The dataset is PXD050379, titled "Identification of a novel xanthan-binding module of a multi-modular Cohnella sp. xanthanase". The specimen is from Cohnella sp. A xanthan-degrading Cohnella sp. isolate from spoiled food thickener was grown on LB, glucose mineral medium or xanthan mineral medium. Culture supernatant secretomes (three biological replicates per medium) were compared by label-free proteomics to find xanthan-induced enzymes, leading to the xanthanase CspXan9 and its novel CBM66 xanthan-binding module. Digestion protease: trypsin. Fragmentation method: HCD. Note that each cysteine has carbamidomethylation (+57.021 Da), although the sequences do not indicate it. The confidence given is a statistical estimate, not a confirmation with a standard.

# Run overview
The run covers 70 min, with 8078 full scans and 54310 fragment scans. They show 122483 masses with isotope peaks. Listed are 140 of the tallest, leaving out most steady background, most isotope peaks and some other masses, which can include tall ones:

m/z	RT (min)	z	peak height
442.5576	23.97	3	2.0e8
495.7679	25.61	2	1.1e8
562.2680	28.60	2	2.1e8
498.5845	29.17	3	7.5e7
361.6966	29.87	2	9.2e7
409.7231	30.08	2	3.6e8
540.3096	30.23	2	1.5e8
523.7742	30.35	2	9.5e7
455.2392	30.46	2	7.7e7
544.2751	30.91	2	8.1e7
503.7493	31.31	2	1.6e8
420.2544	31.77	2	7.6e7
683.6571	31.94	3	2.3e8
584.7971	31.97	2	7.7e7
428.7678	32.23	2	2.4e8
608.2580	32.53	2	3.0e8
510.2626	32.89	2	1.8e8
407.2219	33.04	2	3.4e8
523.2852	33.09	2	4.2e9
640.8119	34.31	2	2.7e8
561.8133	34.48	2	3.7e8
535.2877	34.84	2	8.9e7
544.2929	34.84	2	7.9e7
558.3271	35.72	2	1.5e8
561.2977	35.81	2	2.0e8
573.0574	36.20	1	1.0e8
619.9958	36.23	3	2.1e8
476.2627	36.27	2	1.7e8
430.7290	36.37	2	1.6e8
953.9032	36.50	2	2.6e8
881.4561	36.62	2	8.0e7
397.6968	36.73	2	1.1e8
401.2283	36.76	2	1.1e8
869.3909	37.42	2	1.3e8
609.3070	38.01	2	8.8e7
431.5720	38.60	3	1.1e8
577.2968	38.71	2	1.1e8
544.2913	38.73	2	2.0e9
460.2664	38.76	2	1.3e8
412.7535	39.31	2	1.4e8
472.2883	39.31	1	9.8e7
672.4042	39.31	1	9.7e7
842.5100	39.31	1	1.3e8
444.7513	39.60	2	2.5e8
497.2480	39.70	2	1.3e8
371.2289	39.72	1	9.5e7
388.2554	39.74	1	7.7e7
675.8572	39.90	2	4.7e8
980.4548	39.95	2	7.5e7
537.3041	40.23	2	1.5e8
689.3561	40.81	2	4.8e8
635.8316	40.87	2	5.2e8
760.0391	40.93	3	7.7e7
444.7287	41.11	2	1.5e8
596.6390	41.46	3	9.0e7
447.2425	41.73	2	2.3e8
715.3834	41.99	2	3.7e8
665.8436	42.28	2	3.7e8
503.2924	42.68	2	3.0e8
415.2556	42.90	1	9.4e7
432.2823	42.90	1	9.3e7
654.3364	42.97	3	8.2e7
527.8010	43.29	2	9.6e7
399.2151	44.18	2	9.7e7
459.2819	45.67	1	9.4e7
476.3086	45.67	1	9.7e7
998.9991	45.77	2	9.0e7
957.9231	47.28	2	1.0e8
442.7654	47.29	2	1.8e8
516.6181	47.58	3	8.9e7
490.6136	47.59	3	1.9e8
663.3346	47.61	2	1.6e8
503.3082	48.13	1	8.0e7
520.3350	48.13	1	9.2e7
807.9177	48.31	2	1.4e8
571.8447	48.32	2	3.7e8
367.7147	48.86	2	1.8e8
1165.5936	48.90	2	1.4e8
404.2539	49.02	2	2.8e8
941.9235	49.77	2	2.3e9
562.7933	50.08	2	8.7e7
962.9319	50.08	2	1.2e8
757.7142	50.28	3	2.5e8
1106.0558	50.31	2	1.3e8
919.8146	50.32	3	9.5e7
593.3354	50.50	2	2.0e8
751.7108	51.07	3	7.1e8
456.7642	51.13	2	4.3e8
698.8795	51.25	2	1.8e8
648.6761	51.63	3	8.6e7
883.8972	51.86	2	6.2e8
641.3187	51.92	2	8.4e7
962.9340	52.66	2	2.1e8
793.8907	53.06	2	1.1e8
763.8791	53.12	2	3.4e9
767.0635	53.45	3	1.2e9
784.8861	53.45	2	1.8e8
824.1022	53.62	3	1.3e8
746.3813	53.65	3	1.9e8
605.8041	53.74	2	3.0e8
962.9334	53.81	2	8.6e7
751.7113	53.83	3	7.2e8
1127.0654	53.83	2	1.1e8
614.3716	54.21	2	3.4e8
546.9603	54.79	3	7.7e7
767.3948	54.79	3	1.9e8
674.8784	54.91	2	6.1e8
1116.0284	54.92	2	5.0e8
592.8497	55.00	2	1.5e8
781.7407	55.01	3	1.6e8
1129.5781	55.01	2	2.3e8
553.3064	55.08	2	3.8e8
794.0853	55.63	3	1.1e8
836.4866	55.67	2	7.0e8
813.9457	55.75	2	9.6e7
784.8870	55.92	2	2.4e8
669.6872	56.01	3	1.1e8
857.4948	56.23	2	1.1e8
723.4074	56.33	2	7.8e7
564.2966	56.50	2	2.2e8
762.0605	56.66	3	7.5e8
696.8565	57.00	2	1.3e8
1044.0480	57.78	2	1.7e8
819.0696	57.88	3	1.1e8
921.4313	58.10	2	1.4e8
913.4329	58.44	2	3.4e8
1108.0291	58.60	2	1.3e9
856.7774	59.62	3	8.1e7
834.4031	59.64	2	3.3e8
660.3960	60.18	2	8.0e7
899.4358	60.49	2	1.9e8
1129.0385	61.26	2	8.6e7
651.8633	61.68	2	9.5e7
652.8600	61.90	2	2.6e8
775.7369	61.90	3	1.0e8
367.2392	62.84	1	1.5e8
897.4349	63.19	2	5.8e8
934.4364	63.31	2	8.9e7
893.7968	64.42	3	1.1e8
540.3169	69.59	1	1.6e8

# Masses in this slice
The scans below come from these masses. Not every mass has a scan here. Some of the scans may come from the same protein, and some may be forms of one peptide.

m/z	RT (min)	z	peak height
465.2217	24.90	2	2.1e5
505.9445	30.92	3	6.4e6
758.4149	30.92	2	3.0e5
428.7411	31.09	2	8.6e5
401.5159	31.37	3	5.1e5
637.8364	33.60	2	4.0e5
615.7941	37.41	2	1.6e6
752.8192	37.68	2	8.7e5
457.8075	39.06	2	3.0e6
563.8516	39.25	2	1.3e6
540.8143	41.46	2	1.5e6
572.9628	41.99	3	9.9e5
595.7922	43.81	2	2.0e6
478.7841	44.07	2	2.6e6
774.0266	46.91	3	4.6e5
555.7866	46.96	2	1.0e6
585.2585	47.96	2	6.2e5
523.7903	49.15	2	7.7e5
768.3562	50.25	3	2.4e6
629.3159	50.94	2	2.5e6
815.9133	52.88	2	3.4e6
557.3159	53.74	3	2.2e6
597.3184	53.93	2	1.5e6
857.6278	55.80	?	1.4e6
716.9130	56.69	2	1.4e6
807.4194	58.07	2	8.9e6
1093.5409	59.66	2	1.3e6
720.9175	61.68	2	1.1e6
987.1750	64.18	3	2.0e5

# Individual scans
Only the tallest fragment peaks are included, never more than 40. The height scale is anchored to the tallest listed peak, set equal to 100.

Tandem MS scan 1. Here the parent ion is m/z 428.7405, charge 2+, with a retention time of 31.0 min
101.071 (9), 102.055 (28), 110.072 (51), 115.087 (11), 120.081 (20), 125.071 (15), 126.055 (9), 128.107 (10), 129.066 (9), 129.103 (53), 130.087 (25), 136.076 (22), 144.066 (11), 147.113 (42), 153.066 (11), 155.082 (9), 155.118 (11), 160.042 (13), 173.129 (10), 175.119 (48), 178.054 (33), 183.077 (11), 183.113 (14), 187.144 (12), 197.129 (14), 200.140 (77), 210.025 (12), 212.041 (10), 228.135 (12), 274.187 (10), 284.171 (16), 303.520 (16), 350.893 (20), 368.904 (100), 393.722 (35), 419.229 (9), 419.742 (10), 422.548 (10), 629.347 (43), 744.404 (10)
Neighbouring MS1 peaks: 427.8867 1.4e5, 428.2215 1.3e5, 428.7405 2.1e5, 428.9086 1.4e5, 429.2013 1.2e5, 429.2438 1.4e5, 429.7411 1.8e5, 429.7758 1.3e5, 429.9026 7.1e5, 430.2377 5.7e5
Peptide candidates: no reliable match

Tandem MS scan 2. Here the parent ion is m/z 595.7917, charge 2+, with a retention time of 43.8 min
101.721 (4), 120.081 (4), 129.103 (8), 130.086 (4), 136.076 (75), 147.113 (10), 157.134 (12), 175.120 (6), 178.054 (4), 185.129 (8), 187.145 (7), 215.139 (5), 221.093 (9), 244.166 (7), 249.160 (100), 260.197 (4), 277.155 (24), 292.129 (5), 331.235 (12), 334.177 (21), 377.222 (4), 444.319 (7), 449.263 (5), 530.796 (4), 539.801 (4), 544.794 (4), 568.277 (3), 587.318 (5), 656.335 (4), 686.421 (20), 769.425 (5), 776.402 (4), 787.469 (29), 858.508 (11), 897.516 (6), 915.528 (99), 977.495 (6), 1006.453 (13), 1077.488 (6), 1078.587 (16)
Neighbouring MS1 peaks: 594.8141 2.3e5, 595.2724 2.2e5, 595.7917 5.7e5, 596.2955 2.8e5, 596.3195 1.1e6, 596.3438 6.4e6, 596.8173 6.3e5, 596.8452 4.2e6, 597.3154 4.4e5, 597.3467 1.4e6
Peptide candidates:
- LADDEEMLVR (0.90)
Interpreted peaks: 175.120: y1, 776.402: y6, 1006.453: y8, 1077.488: y9, 185.129: b2, 157.134: a2

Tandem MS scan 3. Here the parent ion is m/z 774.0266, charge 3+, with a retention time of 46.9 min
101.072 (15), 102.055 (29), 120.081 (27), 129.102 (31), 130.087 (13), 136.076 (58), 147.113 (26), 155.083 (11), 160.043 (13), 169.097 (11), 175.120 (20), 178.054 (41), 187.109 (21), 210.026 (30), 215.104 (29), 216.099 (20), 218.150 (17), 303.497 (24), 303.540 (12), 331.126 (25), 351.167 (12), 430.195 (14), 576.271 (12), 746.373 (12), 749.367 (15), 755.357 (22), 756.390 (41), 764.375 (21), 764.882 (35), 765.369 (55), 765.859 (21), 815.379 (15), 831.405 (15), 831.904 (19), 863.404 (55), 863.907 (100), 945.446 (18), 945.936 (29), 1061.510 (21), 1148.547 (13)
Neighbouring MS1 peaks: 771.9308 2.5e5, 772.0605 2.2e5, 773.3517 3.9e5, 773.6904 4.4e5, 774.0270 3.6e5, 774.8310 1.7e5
Peptide candidates:
- VDSGAYPGYM(ox)ISPHYDSMIAK isolated at M+2 (0.65)
- VDSGAYP(ox)GYMISPHYDSMIAK isolated at M+2 (0.20)
These differ only in where the modification sits.
Interpreted peaks, taking the likeliest candidate: 147.113: y1, 218.150: y2, 1061.510: y9, 1148.547: y10, 863.404: y15^2+, 215.104: b2, 430.195: b5, 129.102: y1-H2O, 130.087: y1-NH3, 831.405: y15-CH4SO^2+, 187.109: a2, 216.099: internal-SGA, 331.126: internal-DSGA, 136.076: immonium Y, 831.904: y15-CH4SO^2+ iso1, 863.907: y15^2+ iso1

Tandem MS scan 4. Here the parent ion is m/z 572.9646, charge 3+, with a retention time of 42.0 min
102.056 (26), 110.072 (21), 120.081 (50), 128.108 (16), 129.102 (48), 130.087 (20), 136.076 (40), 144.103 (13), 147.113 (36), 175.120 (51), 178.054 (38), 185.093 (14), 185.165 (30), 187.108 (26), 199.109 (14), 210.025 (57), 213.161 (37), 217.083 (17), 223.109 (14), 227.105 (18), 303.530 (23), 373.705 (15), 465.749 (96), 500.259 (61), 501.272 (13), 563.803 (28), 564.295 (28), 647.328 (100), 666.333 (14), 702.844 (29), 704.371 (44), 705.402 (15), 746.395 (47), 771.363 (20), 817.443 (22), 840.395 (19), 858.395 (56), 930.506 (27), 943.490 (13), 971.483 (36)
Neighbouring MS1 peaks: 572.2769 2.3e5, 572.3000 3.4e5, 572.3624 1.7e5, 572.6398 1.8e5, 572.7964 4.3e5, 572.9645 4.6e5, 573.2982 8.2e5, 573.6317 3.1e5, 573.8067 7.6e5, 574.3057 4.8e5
Peptide candidates:
- ELRDD(me)GASIVFSTHR (0.15)
- ELRD(me)DGASIVFSTHR (0.15)
- E(me)LRDDGASIVFSTHR (0.05)
- ELR(me)DDGASIVFSTHR (0.05)
These differ only in where the modification sits.
Interpreted peaks, taking the likeliest candidate: 175.120: y1, 500.259: y4, 647.328: y5, 746.395: y6, 373.705: y6^2+, 771.363: b7, 858.395: b8, 971.483: b9, 840.395: b8-H2O, 102.056: a1, 943.490: a9, 110.072: immonium H, 120.081: immonium F

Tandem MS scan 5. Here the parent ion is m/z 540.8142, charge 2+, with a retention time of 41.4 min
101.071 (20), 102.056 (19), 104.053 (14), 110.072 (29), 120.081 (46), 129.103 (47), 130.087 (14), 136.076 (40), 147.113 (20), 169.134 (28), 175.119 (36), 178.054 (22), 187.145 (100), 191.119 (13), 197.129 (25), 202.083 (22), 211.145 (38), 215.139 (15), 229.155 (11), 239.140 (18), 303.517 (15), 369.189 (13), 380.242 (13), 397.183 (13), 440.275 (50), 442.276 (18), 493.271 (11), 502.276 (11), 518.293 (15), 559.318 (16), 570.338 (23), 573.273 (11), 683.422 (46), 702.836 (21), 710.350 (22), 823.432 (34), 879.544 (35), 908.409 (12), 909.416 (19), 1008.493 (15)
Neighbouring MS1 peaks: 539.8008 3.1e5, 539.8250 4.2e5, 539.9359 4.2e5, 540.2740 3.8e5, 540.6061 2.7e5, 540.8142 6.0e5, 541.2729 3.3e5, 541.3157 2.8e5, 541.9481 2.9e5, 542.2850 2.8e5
Peptide candidates:
- SNPVLQGPIR (0.99)
Interpreted peaks: 175.119: y1, 442.276: y4, 570.338: y5, 683.422: y6, 879.544: y8, 440.275: y8^2+, 202.083: b2, 101.071: immonium Q

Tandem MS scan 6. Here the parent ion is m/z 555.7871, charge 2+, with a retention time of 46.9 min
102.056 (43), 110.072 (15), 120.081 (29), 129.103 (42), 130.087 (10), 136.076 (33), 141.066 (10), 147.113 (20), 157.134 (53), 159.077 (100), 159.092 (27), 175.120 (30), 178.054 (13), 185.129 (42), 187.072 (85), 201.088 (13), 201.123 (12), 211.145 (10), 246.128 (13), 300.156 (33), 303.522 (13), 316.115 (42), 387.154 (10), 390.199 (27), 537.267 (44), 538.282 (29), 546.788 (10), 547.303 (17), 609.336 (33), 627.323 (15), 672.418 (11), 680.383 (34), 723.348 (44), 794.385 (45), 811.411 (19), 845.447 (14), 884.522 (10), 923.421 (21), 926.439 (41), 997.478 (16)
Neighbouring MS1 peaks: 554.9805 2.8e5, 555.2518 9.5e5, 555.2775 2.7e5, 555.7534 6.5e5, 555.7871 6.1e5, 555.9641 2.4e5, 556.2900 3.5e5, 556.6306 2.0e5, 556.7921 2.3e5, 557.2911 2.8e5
Peptide candidates:
- LADM(ox)AAAYLR (0.65)
Interpreted peaks: 175.120: y1, 811.411: y7, 926.439: y8, 997.478: y9, 185.129: b2, 300.156: b3, 794.385: y7-NH3, 157.134: a2, 136.076: immonium Y

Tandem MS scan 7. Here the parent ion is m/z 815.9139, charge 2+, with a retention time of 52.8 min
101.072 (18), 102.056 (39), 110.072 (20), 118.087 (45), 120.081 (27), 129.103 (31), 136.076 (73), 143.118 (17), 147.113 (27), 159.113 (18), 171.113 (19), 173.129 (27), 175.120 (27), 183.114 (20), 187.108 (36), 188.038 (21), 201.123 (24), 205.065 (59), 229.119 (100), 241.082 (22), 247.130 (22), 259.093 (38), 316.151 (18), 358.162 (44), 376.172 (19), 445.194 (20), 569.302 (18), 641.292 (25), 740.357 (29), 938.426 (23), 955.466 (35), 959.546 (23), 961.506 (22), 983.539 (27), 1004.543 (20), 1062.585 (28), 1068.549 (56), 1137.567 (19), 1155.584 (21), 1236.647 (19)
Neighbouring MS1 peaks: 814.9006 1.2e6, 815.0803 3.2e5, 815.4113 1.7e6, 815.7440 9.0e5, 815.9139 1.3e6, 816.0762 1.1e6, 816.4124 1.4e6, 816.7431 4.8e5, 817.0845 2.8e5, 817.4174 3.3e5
Peptide candidates:
- GM(ox)VNTVSHLISVEEV isolated at M+1 (0.99)
Interpreted peaks: 118.087: y1, 247.130: y2, 376.172: y3, 205.065: b2, 955.466: b9, 1068.549: b10, 1155.584: b11, 229.119: y2-H2O, 358.162: y3-H2O, 1137.567: b11-H2O, 1236.647: b12-H2O, 159.113: internal-VS-CO, 173.129: internal-TV-CO, 183.114: internal-TV-H2O, 187.108: internal-VS, 201.123: internal-TV, 241.082: internal-EE-H2O, 259.093: internal-EE, 316.151: internal-SVE, 445.194: internal-SVEE, 102.056: immonium E, 110.072: immonium H

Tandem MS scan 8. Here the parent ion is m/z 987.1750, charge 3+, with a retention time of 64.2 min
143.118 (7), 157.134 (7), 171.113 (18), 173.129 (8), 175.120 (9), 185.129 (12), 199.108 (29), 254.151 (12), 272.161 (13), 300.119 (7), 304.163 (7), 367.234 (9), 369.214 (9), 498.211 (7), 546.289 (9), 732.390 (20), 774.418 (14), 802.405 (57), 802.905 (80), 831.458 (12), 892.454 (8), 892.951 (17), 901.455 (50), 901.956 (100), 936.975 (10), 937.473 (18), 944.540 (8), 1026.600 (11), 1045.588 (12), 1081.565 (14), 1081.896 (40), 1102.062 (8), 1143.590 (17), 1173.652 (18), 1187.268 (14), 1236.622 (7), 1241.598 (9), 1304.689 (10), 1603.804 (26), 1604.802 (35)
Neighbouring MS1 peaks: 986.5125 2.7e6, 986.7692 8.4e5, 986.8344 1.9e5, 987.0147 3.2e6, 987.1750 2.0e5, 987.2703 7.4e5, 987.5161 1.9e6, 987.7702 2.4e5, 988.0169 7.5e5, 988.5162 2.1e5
Peptide candidates:
- GIDIDELPYVINFNLPNEPETYVHR isolated at M+2 (0.50)
Interpreted peaks: 175.120: y1, 901.455: y7, 1241.598: y10, 171.113: b2, 1603.804: b14, 143.118: a2, 1604.802: b14 iso1

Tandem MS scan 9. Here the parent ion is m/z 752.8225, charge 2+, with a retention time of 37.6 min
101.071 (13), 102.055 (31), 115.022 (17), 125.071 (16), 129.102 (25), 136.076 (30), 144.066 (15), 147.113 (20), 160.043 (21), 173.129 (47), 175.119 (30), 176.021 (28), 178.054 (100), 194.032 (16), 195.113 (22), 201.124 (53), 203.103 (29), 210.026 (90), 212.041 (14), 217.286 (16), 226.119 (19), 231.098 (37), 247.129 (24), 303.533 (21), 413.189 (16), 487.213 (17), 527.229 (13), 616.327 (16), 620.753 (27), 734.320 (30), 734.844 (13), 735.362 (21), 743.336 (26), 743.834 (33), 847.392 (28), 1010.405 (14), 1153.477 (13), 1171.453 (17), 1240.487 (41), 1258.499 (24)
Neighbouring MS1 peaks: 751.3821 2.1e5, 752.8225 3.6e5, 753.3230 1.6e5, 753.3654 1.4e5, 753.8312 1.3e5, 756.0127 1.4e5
Peptide candidates: none found

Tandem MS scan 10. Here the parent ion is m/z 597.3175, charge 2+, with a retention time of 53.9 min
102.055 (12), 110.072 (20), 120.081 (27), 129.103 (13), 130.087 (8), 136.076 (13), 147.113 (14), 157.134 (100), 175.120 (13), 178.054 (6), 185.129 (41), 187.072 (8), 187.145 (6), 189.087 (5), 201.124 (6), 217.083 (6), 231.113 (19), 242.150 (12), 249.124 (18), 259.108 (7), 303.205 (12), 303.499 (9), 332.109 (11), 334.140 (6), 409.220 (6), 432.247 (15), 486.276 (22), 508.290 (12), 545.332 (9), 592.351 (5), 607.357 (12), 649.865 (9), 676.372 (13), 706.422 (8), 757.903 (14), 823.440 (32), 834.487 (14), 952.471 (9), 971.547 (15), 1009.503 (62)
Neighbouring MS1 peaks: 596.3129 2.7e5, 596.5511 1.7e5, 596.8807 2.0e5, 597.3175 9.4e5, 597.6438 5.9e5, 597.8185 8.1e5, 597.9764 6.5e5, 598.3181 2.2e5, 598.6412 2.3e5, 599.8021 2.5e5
Peptide candidates:
- ALGEFMIEGVK (0.99)
Interpreted peaks: 147.113: y1, 303.205: y3, 432.247: y4, 545.332: y5, 676.372: y6, 823.440: y7, 1009.503: y9, 185.129: b2, 242.150: b3, 129.103: y1-H2O, 130.087: y1-NH3, 157.134: a2, 187.072: internal-GE, 334.140: internal-GEF, 102.055: immonium E, 120.081: immonium F

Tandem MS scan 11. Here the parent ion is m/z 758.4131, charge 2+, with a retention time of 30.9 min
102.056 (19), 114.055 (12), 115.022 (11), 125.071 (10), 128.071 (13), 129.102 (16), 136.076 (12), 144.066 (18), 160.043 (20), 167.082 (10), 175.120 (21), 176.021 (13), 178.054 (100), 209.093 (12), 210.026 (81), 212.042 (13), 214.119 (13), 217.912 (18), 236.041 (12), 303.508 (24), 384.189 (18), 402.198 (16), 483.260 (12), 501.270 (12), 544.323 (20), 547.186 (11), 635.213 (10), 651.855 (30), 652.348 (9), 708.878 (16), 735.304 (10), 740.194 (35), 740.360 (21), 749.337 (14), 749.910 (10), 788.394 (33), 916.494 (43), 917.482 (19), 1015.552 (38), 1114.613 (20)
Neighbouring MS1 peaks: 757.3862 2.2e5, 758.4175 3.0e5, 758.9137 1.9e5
Peptide candidates:
- VNSTVVKEDNAAIR (0.99)
Interpreted peaks: 175.120: y1, 544.323: y5, 788.394: y7, 916.494: y8, 1015.552: y9, 1114.613: y10, 651.855: y12^2+, 708.878: y13^2+, 214.119: b2, 402.198: b4, 501.270: b5, 384.189: b4-H2O, 483.260: b5-H2O, 749.910: prec-NH3^2+, 102.056: immonium E

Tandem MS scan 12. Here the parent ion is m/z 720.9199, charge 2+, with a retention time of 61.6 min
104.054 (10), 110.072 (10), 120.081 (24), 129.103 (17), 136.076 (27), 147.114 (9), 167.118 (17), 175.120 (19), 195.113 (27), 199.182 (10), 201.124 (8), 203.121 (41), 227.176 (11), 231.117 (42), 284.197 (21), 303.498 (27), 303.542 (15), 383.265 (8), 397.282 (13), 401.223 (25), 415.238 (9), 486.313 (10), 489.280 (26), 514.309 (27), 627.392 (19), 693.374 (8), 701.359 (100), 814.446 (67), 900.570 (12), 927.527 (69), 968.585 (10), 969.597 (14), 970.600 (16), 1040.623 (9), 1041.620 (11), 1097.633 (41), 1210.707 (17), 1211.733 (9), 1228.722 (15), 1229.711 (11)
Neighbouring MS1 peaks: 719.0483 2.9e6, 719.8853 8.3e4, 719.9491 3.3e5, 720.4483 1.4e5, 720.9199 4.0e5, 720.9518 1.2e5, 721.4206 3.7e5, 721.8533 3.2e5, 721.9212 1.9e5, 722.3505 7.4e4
Peptide candidates:
- MVLGLILPDGGSIR (0.99)
Interpreted peaks: 175.120: y1, 489.280: y5, 701.359: y7, 814.446: y8, 927.527: y9, 1040.623: y10, 1097.633: y11, 1210.707: y12, 231.117: b2, 401.223: b4, 514.309: b5, 627.392: b6, 203.121: a2, 486.313: a5, 199.182: internal-LI-CO, 201.124: internal-SI, 227.176: internal-LI, 284.197: internal-LGL, 383.265: internal-VLGL, 397.282: internal-LGLI, 104.054: immonium M, 1041.620: y10 iso1

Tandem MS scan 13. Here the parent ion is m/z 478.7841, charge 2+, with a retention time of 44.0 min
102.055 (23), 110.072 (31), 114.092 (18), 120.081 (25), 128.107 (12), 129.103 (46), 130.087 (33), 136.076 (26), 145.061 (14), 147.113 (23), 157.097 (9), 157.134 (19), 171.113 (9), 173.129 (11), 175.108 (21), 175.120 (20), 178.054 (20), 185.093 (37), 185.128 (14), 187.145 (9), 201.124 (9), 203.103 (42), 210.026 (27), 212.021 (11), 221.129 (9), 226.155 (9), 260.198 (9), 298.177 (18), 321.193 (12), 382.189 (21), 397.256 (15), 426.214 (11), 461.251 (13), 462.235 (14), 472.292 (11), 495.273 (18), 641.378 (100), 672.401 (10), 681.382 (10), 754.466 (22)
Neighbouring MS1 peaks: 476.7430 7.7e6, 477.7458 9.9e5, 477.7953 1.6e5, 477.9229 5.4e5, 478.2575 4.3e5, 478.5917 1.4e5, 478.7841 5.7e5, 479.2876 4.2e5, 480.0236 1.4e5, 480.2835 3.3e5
Peptide candidates:
- TTIPFHLK (0.99)
Interpreted peaks: 147.113: y1, 260.198: y2, 397.256: y3, 641.378: y5, 321.193: y5^2+, 754.466: y6, 203.103: b2, 129.103: y1-H2O, 130.087: y1-NH3, 185.093: b2-H2O, 298.177: b3-H2O, 175.108: a2, 382.189: internal-PFH, 495.273: internal-IPFH, 110.072: immonium H, 120.081: immonium F

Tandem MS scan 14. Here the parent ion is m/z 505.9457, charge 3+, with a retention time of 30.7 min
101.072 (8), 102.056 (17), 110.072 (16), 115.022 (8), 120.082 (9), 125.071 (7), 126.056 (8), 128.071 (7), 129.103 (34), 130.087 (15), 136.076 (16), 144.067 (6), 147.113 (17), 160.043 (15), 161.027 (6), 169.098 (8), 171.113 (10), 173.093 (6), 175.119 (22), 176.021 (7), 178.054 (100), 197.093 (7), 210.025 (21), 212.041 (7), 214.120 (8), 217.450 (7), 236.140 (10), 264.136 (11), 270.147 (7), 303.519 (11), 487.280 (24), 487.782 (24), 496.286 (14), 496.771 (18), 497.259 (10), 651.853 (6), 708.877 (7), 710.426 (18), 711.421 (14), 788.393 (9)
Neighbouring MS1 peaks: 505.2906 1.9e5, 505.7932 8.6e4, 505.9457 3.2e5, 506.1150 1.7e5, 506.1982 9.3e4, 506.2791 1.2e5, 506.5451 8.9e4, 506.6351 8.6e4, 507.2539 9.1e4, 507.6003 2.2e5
The same neutral mass as scan 11, at another charge and at about the same time. Recurring here: scan 11's b2, y1, y7, y12^2+ and y13^2+.
Peptide candidates:
- VNSTVVKEDNAAIR (0.90)
Interpreted peaks: 175.119: y1, 788.393: y7, 651.853: y12^2+, 708.877: y13^2+, 214.120: b2, 197.093: b2-NH3, 710.426: b7-H2O, 102.056: immonium E

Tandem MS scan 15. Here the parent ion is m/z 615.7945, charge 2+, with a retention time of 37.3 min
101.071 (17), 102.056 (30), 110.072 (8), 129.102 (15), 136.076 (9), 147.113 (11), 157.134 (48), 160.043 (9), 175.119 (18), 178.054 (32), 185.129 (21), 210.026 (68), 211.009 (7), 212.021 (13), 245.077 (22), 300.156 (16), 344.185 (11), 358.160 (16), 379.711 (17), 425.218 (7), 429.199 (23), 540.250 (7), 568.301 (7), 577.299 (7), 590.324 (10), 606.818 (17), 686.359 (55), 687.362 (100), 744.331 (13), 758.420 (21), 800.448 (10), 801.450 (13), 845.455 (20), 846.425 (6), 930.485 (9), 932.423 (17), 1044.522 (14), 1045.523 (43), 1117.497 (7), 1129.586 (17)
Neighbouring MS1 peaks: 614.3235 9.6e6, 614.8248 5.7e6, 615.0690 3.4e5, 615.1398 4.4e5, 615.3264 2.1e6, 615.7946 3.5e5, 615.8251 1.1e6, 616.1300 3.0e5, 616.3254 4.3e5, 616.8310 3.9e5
Peptide candidates:
- LGQSTGFDYSR (0.90)
Interpreted peaks: 175.119: y1, 425.218: y3, 540.250: y4, 744.331: y6, 932.423: y8, 1117.497: y10, 101.071: immonium Q, 136.076: immonium Y

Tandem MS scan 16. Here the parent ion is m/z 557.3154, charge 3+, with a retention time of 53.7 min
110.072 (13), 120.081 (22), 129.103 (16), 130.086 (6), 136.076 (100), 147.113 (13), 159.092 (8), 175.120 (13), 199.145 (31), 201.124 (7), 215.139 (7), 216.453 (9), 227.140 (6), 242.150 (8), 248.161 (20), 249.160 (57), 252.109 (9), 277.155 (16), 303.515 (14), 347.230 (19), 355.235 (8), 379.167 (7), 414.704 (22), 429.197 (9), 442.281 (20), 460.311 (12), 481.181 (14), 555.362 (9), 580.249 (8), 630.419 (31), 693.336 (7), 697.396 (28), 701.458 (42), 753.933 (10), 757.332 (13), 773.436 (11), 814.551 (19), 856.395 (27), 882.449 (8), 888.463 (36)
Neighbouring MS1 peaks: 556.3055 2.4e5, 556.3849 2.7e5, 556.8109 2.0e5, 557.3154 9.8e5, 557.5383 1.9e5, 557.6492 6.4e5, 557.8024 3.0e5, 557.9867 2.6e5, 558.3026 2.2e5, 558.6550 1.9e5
Peptide candidates:
- YLGGHNDVLAGLIVTK (0.99)
Interpreted peaks: 147.113: y1, 248.161: y2, 347.230: y3, 460.311: y4, 630.419: y6, 701.458: y7, 697.396: y14^2+, 753.933: y15^2+, 277.155: b2, 757.332: b7, 379.167: b7^2+, 856.395: b8, 129.103: y1-H2O, 130.086: y1-NH3, 249.160: a2, 201.124: internal-VT, 242.150: internal-LAG, 252.109: internal-HN, 355.235: internal-LAGL, 110.072: immonium H, 136.076: immonium Y

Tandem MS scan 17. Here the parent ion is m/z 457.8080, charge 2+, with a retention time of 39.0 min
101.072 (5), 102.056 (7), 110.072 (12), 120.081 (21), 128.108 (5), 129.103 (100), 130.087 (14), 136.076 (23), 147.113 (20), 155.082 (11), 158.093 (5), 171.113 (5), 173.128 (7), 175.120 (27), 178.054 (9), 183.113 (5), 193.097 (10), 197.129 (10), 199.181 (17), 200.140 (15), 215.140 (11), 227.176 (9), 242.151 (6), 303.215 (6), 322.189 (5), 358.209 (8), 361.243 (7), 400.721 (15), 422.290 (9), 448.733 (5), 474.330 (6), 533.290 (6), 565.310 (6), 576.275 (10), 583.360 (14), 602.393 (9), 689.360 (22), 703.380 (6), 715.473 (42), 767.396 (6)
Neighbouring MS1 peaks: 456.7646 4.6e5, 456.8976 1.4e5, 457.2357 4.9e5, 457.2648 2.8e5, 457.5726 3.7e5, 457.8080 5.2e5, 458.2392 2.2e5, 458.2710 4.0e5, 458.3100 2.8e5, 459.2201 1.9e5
Peptide candidates:
- AKLQITLK (0.99)
Interpreted peaks: 147.113: y1, 361.243: y3, 474.330: y4, 602.393: y5, 715.473: y6, 422.290: y7^2+, 200.140: b2, 129.103: y1-H2O, 130.087: y1-NH3, 183.113: b2-NH3, 101.072: immonium Q

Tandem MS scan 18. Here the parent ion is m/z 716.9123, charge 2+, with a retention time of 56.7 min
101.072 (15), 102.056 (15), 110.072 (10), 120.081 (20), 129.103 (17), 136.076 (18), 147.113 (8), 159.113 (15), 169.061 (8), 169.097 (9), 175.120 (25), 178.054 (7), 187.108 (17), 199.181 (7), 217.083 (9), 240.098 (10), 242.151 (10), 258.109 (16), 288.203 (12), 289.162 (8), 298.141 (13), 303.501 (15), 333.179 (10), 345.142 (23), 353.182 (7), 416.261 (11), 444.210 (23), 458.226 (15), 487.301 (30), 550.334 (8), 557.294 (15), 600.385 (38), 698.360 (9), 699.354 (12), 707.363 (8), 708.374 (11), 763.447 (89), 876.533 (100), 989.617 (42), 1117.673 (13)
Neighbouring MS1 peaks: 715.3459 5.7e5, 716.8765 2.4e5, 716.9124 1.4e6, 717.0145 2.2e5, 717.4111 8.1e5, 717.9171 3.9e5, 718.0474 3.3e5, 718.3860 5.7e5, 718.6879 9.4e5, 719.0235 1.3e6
Peptide candidates:
- VSEQILYLAQLR (0.99)
Interpreted peaks: 175.120: y1, 288.203: y2, 416.261: y3, 487.301: y4, 600.385: y5, 763.447: y6, 876.533: y7, 989.617: y8, 1117.673: y9, 187.108: b2, 444.210: b4, 557.294: b5, 169.097: b2-H2O, 298.141: b3-H2O, 159.113: a2, 217.083: internal-SE, 240.098: internal-EQ-H2O, 242.151: internal-QI, 258.109: internal-EQ, 345.142: internal-SEQ, 458.226: internal-SEQI, 101.072: immonium Q, 102.056: immonium E, 136.076: immonium Y

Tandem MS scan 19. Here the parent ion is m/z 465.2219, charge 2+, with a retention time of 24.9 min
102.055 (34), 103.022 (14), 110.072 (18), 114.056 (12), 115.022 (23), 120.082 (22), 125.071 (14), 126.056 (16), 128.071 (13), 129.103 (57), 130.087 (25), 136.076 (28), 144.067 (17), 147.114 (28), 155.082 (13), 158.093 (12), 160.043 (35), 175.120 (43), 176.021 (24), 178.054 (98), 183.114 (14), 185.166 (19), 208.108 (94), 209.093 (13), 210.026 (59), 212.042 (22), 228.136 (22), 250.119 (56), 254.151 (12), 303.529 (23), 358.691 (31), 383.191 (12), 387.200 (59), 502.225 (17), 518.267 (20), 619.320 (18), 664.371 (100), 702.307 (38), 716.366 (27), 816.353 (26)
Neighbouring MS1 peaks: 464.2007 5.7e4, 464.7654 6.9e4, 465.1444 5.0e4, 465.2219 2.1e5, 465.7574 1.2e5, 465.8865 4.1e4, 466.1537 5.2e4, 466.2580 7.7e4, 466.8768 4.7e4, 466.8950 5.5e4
Peptide candidates:
- INAEDPDR (0.98)
Interpreted peaks: 175.120: y1, 387.200: y3, 502.225: y4, 702.307: y6, 816.353: y7, 228.136: b2, 158.093: y1-NH3, 102.055: immonium E

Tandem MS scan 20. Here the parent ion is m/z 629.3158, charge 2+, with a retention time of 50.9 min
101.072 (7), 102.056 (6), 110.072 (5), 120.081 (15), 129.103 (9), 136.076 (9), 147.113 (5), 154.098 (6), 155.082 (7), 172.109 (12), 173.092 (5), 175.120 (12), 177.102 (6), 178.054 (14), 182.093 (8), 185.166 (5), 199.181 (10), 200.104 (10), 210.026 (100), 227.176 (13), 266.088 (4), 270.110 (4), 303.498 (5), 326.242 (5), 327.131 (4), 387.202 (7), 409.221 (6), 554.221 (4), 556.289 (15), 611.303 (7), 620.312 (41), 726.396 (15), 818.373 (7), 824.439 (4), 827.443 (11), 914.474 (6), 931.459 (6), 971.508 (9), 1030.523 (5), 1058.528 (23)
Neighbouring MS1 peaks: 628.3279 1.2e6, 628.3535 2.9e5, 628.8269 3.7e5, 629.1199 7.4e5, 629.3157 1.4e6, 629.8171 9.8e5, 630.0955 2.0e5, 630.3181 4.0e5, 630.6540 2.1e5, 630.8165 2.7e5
Peptide candidates:
- QASGSTGIFSFR (0.99)
Interpreted peaks: 175.120: y1, 409.221: y3, 556.289: y4, 726.396: y6, 827.443: y7, 914.474: y8, 1058.528: y10, 200.104: b2, 182.093: b2-H2O, 270.110: b3-NH3, 327.131: b4-NH3, 101.072: a1, 172.109: a2, 620.312: prec-H2O^2+, 120.081: immonium F

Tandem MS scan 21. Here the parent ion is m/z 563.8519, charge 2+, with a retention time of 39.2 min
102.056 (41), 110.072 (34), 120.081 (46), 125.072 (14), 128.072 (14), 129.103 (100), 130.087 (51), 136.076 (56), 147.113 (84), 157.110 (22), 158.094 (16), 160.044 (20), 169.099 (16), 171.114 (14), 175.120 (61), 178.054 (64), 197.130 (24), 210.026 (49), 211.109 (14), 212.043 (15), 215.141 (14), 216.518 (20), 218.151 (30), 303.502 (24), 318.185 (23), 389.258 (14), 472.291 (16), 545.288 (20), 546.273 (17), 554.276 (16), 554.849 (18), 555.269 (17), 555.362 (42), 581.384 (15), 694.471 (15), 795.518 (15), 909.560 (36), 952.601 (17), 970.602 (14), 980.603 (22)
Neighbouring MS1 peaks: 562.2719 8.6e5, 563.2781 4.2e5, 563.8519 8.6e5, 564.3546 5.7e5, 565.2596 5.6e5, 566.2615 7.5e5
Peptide candidates:
- RPLITLTNAK (0.99)
Interpreted peaks: 147.113: y1, 218.151: y2, 970.602: y9, 581.384: b5, 694.471: b6, 795.518: b7, 909.560: b8, 980.603: b9, 129.103: y1-H2O, 130.087: y1-NH3, 952.601: y9-H2O, 389.258: b7-H2O^2+, 554.849: prec-H2O^2+

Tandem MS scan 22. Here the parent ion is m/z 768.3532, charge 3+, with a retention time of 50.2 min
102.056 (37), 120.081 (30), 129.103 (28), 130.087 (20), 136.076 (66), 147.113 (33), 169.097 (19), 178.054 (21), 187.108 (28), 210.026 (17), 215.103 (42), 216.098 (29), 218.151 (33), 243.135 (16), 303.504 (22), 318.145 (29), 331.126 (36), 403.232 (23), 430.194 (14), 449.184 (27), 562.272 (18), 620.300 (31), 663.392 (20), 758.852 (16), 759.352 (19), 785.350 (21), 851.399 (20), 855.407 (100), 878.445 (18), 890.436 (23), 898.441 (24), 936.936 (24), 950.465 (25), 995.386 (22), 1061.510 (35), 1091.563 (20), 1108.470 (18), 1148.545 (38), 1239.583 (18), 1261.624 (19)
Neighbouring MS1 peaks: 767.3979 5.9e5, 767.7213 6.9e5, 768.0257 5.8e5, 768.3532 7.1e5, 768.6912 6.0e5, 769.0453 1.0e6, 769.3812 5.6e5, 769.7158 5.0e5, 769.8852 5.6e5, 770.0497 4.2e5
Peptide candidates:
- VDSGAYPGYMISPHYDSMIAK isolated at M+1 (0.90)
Interpreted peaks: 147.113: y1, 218.151: y2, 1061.510: y9, 1148.545: y10, 1261.624: y11, 855.407: y15^2+, 936.936: y16^2+, 215.103: b2, 430.194: b5, 129.103: y1-H2O, 130.087: y1-NH3, 187.108: a2, 216.098: internal-SGA, 318.145: internal-YPG, 331.126: internal-DSGA, 449.184: internal-PGYM, 562.272: internal-PGYMI, 136.076: immonium Y

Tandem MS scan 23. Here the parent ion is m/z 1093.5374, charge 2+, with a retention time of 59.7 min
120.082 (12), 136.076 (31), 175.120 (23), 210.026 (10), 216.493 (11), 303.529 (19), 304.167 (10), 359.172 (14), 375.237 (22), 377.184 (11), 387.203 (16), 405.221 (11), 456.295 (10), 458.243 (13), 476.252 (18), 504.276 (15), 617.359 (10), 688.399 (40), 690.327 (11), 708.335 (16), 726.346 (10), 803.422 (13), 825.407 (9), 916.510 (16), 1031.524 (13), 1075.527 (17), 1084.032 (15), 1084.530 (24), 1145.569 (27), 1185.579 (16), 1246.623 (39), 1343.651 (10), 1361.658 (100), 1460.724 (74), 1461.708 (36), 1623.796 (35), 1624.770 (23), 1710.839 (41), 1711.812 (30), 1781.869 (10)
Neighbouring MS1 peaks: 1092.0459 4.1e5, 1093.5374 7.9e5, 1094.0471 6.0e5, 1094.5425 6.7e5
Peptide candidates:
- FGVTASYVDTNDLDALESLR (0.99)
Interpreted peaks: 175.120: y1, 375.237: y3, 504.276: y4, 617.359: y5, 688.399: y6, 803.422: y7, 916.510: y8, 1031.524: y9, 1145.569: y10, 1246.623: y11, 1361.658: y12, 1460.724: y13, 1623.796: y14, 1710.839: y15, 1781.869: y16, 304.167: b3, 405.221: b4, 476.252: b5, 726.346: b7, 825.407: b8, 1343.651: y12-H2O, 387.203: b4-H2O, 458.243: b5-H2O, 708.335: b7-H2O, 1084.530: prec-H2O^2+, 120.082: immonium F, 136.076: immonium Y

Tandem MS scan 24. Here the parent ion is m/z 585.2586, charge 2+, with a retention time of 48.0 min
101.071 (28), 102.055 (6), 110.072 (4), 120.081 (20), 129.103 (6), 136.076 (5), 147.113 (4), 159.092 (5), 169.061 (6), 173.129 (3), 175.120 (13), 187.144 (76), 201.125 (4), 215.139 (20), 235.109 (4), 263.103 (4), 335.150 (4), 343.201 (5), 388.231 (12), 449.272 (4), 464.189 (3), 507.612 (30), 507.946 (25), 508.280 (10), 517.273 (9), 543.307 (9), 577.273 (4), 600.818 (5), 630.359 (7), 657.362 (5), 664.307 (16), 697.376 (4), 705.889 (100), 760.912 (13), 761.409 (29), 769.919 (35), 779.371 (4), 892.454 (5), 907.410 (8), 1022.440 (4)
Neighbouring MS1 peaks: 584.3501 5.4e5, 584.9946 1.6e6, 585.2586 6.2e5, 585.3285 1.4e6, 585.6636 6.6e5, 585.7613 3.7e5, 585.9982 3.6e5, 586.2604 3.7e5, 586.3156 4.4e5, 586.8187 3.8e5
Peptide candidates:
- FDGWSIECR (0.99)
Interpreted peaks: 175.120: y1, 335.150: y2, 464.189: y3, 577.273: y4, 664.307: y5, 907.410: y7, 1022.440: y8, 263.103: b2, 235.109: a2, 102.055: immonium E, 120.081: immonium F, 159.092: immonium W
Looks chimeric with: TIQPLDREGILEAAAR (3+), giving 215.139: b2, 343.201: b3, 388.231: y4, 517.273: y5, 630.359: y6

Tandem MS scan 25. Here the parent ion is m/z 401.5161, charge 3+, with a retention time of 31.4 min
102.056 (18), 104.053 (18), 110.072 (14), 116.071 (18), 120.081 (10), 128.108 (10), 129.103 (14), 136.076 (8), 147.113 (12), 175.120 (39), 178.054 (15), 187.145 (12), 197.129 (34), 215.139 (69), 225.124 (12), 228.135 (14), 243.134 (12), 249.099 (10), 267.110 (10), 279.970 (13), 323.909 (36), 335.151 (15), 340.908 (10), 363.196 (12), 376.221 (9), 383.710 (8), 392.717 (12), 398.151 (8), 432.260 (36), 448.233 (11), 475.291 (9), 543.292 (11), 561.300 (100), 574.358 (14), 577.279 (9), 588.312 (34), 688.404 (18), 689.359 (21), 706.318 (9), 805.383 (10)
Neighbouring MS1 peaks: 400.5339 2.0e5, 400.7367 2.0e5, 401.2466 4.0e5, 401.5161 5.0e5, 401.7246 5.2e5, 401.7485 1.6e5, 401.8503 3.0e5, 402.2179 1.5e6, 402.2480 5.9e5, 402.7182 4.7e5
Peptide candidates:
- MEHVEELCR (0.99)
Interpreted peaks: 175.120: y1, 335.151: y2, 448.233: y3, 577.279: y4, 706.318: y5, 805.383: y6, 398.151: b3, 102.056: immonium E, 104.053: immonium M, 110.072: immonium H

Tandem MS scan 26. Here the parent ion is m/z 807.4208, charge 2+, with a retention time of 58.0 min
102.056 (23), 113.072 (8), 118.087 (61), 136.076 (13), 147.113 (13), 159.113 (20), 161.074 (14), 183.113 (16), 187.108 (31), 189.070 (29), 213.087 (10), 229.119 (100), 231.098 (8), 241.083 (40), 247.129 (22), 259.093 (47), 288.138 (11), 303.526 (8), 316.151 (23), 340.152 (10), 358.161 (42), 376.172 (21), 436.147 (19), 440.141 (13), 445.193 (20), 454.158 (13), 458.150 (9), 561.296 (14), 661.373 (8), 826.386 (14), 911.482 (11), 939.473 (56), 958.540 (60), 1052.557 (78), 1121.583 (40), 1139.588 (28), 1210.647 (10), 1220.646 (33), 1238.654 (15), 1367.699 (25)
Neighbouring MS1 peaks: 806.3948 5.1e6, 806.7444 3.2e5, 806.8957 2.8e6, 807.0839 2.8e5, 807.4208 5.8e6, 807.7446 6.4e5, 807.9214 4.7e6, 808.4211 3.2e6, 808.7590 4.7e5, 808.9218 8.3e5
Peptide candidates:
- GMVNTVSHLISVEEV (0.99)
Interpreted peaks: 118.087: y1, 247.129: y2, 376.172: y3, 189.070: b2, 288.138: b3, 826.386: b8, 939.473: b9, 1052.557: b10, 1139.588: b11, 1238.654: b12, 1367.699: b13, 229.119: y2-H2O, 358.161: y3-H2O, 1121.583: b11-H2O, 561.296: b11-H2O^2+, 1220.646: b12-H2O, 161.074: a2, 911.482: a9, 159.113: internal-VS-CO, 187.108: internal-VS, 231.098: internal-EE-CO, 241.083: internal-EE-H2O, 259.093: internal-EE, 316.151: internal-SVE, 445.193: internal-SVEE, 102.056: immonium E

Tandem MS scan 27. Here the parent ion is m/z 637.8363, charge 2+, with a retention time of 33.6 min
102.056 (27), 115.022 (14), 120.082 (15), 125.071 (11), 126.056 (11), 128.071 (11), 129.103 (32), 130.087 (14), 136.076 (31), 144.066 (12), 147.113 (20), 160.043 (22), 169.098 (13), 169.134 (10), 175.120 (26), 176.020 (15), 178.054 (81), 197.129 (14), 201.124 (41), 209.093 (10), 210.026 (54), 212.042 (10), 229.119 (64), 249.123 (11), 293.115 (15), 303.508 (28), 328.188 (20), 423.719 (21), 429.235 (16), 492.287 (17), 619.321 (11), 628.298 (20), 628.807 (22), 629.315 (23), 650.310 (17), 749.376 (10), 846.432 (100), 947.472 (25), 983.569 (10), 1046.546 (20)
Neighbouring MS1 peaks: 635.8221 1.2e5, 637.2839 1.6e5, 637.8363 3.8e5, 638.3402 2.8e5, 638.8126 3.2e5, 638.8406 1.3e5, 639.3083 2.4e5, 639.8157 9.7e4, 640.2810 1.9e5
Peptide candidates:
- VEVTPVSSTAER (0.95)
Interpreted peaks: 175.120: y1, 650.310: y6, 749.376: y7, 846.432: y8, 423.719: y8^2+, 947.472: y9, 1046.546: y10, 229.119: b2, 328.188: b3, 429.235: b4, 201.124: a2, 629.315: prec-NH3^2+, 169.134: internal-PV-CO, 197.129: internal-PV, 102.056: immonium E

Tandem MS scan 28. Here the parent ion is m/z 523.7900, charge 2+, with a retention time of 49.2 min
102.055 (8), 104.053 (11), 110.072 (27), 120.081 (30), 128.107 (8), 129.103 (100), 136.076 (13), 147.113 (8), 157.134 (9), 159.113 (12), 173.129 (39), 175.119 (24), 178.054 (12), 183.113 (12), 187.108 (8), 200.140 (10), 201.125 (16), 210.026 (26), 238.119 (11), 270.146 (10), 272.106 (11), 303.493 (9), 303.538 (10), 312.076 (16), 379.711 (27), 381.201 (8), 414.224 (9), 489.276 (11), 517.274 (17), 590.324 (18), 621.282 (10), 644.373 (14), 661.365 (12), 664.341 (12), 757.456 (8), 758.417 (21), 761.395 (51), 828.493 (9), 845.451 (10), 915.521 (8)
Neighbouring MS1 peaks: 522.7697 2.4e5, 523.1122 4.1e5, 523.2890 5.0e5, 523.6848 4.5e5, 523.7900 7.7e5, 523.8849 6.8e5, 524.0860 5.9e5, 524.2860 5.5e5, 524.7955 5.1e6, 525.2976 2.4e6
Peptide candidates:
- MSALIDQLR (0.90)
Interpreted peaks: 175.119: y1, 644.373: y5, 757.456: y6, 828.493: y7, 915.521: y8, 272.106: b3-H2O, 104.053: immonium M
Looks chimeric with: LSSPATLNSR (2+), giving 201.125: b2, 489.276: y4, 590.324: y5, 661.365: y6, 758.417: y7, 845.451: y8

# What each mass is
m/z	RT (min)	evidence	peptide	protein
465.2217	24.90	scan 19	INAEDPDR	accC
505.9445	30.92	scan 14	VNSTVVKEDNAAIR	rpmD
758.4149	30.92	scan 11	VNSTVVKEDNAAIR	rpmD
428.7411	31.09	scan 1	unassigned	-
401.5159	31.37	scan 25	MEHVEELCR	ABC transporter ATP-binding protein (A0ABT6TRB0)
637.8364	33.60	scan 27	VEVTPVSSTAER	DEAD/DEAH box helicase (A0ABT6TLQ1)
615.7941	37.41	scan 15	LGQSTGFDYSR	a variant or close relative of PLP-dependent transferase (A0ABT6TD08)
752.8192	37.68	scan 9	unassigned	-
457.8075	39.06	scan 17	AKLQITLK	rpmD
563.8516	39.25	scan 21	RPLITLTNAK	non-specific protein-tyrosine kinase (A0ABT6TTX1)
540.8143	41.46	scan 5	SNPVLQGPIR	ABC transporter ATP-binding protein (A0ABT6TRB0)
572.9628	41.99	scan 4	ELRDD(me)GASIVFSTHR (only a guess)	ABC transporter ATP-binding protein (A0ABT6TRB0), if the peptide is right
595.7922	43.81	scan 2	LADDEEMLVR	accC
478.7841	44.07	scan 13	TTIPFHLK	accC
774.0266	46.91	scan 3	VDSGAYPGYM(ox)ISPHYDSMIAK isolated at M+2 (site uncertain)	accC
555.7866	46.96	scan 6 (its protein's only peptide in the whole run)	LADM(ox)AAAYLR (uncertain)	hemE, if the peptide is right (rests on one peptide)
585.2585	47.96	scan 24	FDGWSIECR	accC
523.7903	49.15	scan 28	MSALIDQLR	non-specific protein-tyrosine kinase (A0ABT6TTX1)
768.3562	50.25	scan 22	VDSGAYPGYMISPHYDSMIAK isolated at M+1	accC
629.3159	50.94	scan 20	QASGSTGIFSFR	PLP-dependent transferase (A0ABT6TD08)
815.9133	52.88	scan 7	GM(ox)VNTVSHLISVEEV isolated at M+1	rpmD
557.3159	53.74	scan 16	YLGGHNDVLAGLIVTK	PLP-dependent transferase (A0ABT6TD08)
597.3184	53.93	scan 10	ALGEFMIEGVK	accC
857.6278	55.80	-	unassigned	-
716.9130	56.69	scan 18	VSEQILYLAQLR	ABC transporter ATP-binding protein (A0ABT6TRB0)
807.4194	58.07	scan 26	GMVNTVSHLISVEEV	rpmD
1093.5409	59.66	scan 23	FGVTASYVDTNDLDALESLR	PLP-dependent transferase (A0ABT6TD08)
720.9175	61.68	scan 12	MVLGLILPDGGSIR	ABC transporter ATP-binding protein (A0ABT6TRB0)
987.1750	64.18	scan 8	GIDIDELPYVINFNLPNEPETYVHR isolated at M+2 (uncertain)	DEAD/DEAH box helicase (A0ABT6TLQ1), if the peptide is right

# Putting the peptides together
- Scans 2, 3, 10, 13, 19, 22 and 24: 6 peptides of Biotin carboxylase (accC, A0ABT6TEU1, Cohnella hashimotonis). These scans cover residues 171-180, 331-347, 369-389 and 407-425 of its 455 residues.
- Scans 5, 12, 18 and 25: 4 peptides of ABC transporter ATP-binding protein (KB449_26205, A0ABT6TRB0, Cohnella hashimotonis). These scans cover residues 48-61, 90-101, 191-199 and 207-216 of its 300 residues. Scan 4 may belong here too.
- Scans 7, 11, 14, 17 and 26: 3 peptides of Large ribosomal subunit protein uL30 (rpmD, A0ABT6T9A9, Cohnella hashimotonis). These scans cover residues 2-9 and 31-59 of its 59 residues.
- Scans 15, 16, 20 and 23: 4 peptides of PLP-dependent transferase (KB449_06745, A0ABT6TD08, Cohnella hashimotonis) or of its close relatives.
- Scans 21 and 28: 2 peptides of non-specific protein-tyrosine kinase (KB449_35630, A0ABT6TTX1, Cohnella hashimotonis). These scans cover residues 10-19 and 141-149 of its 231 residues.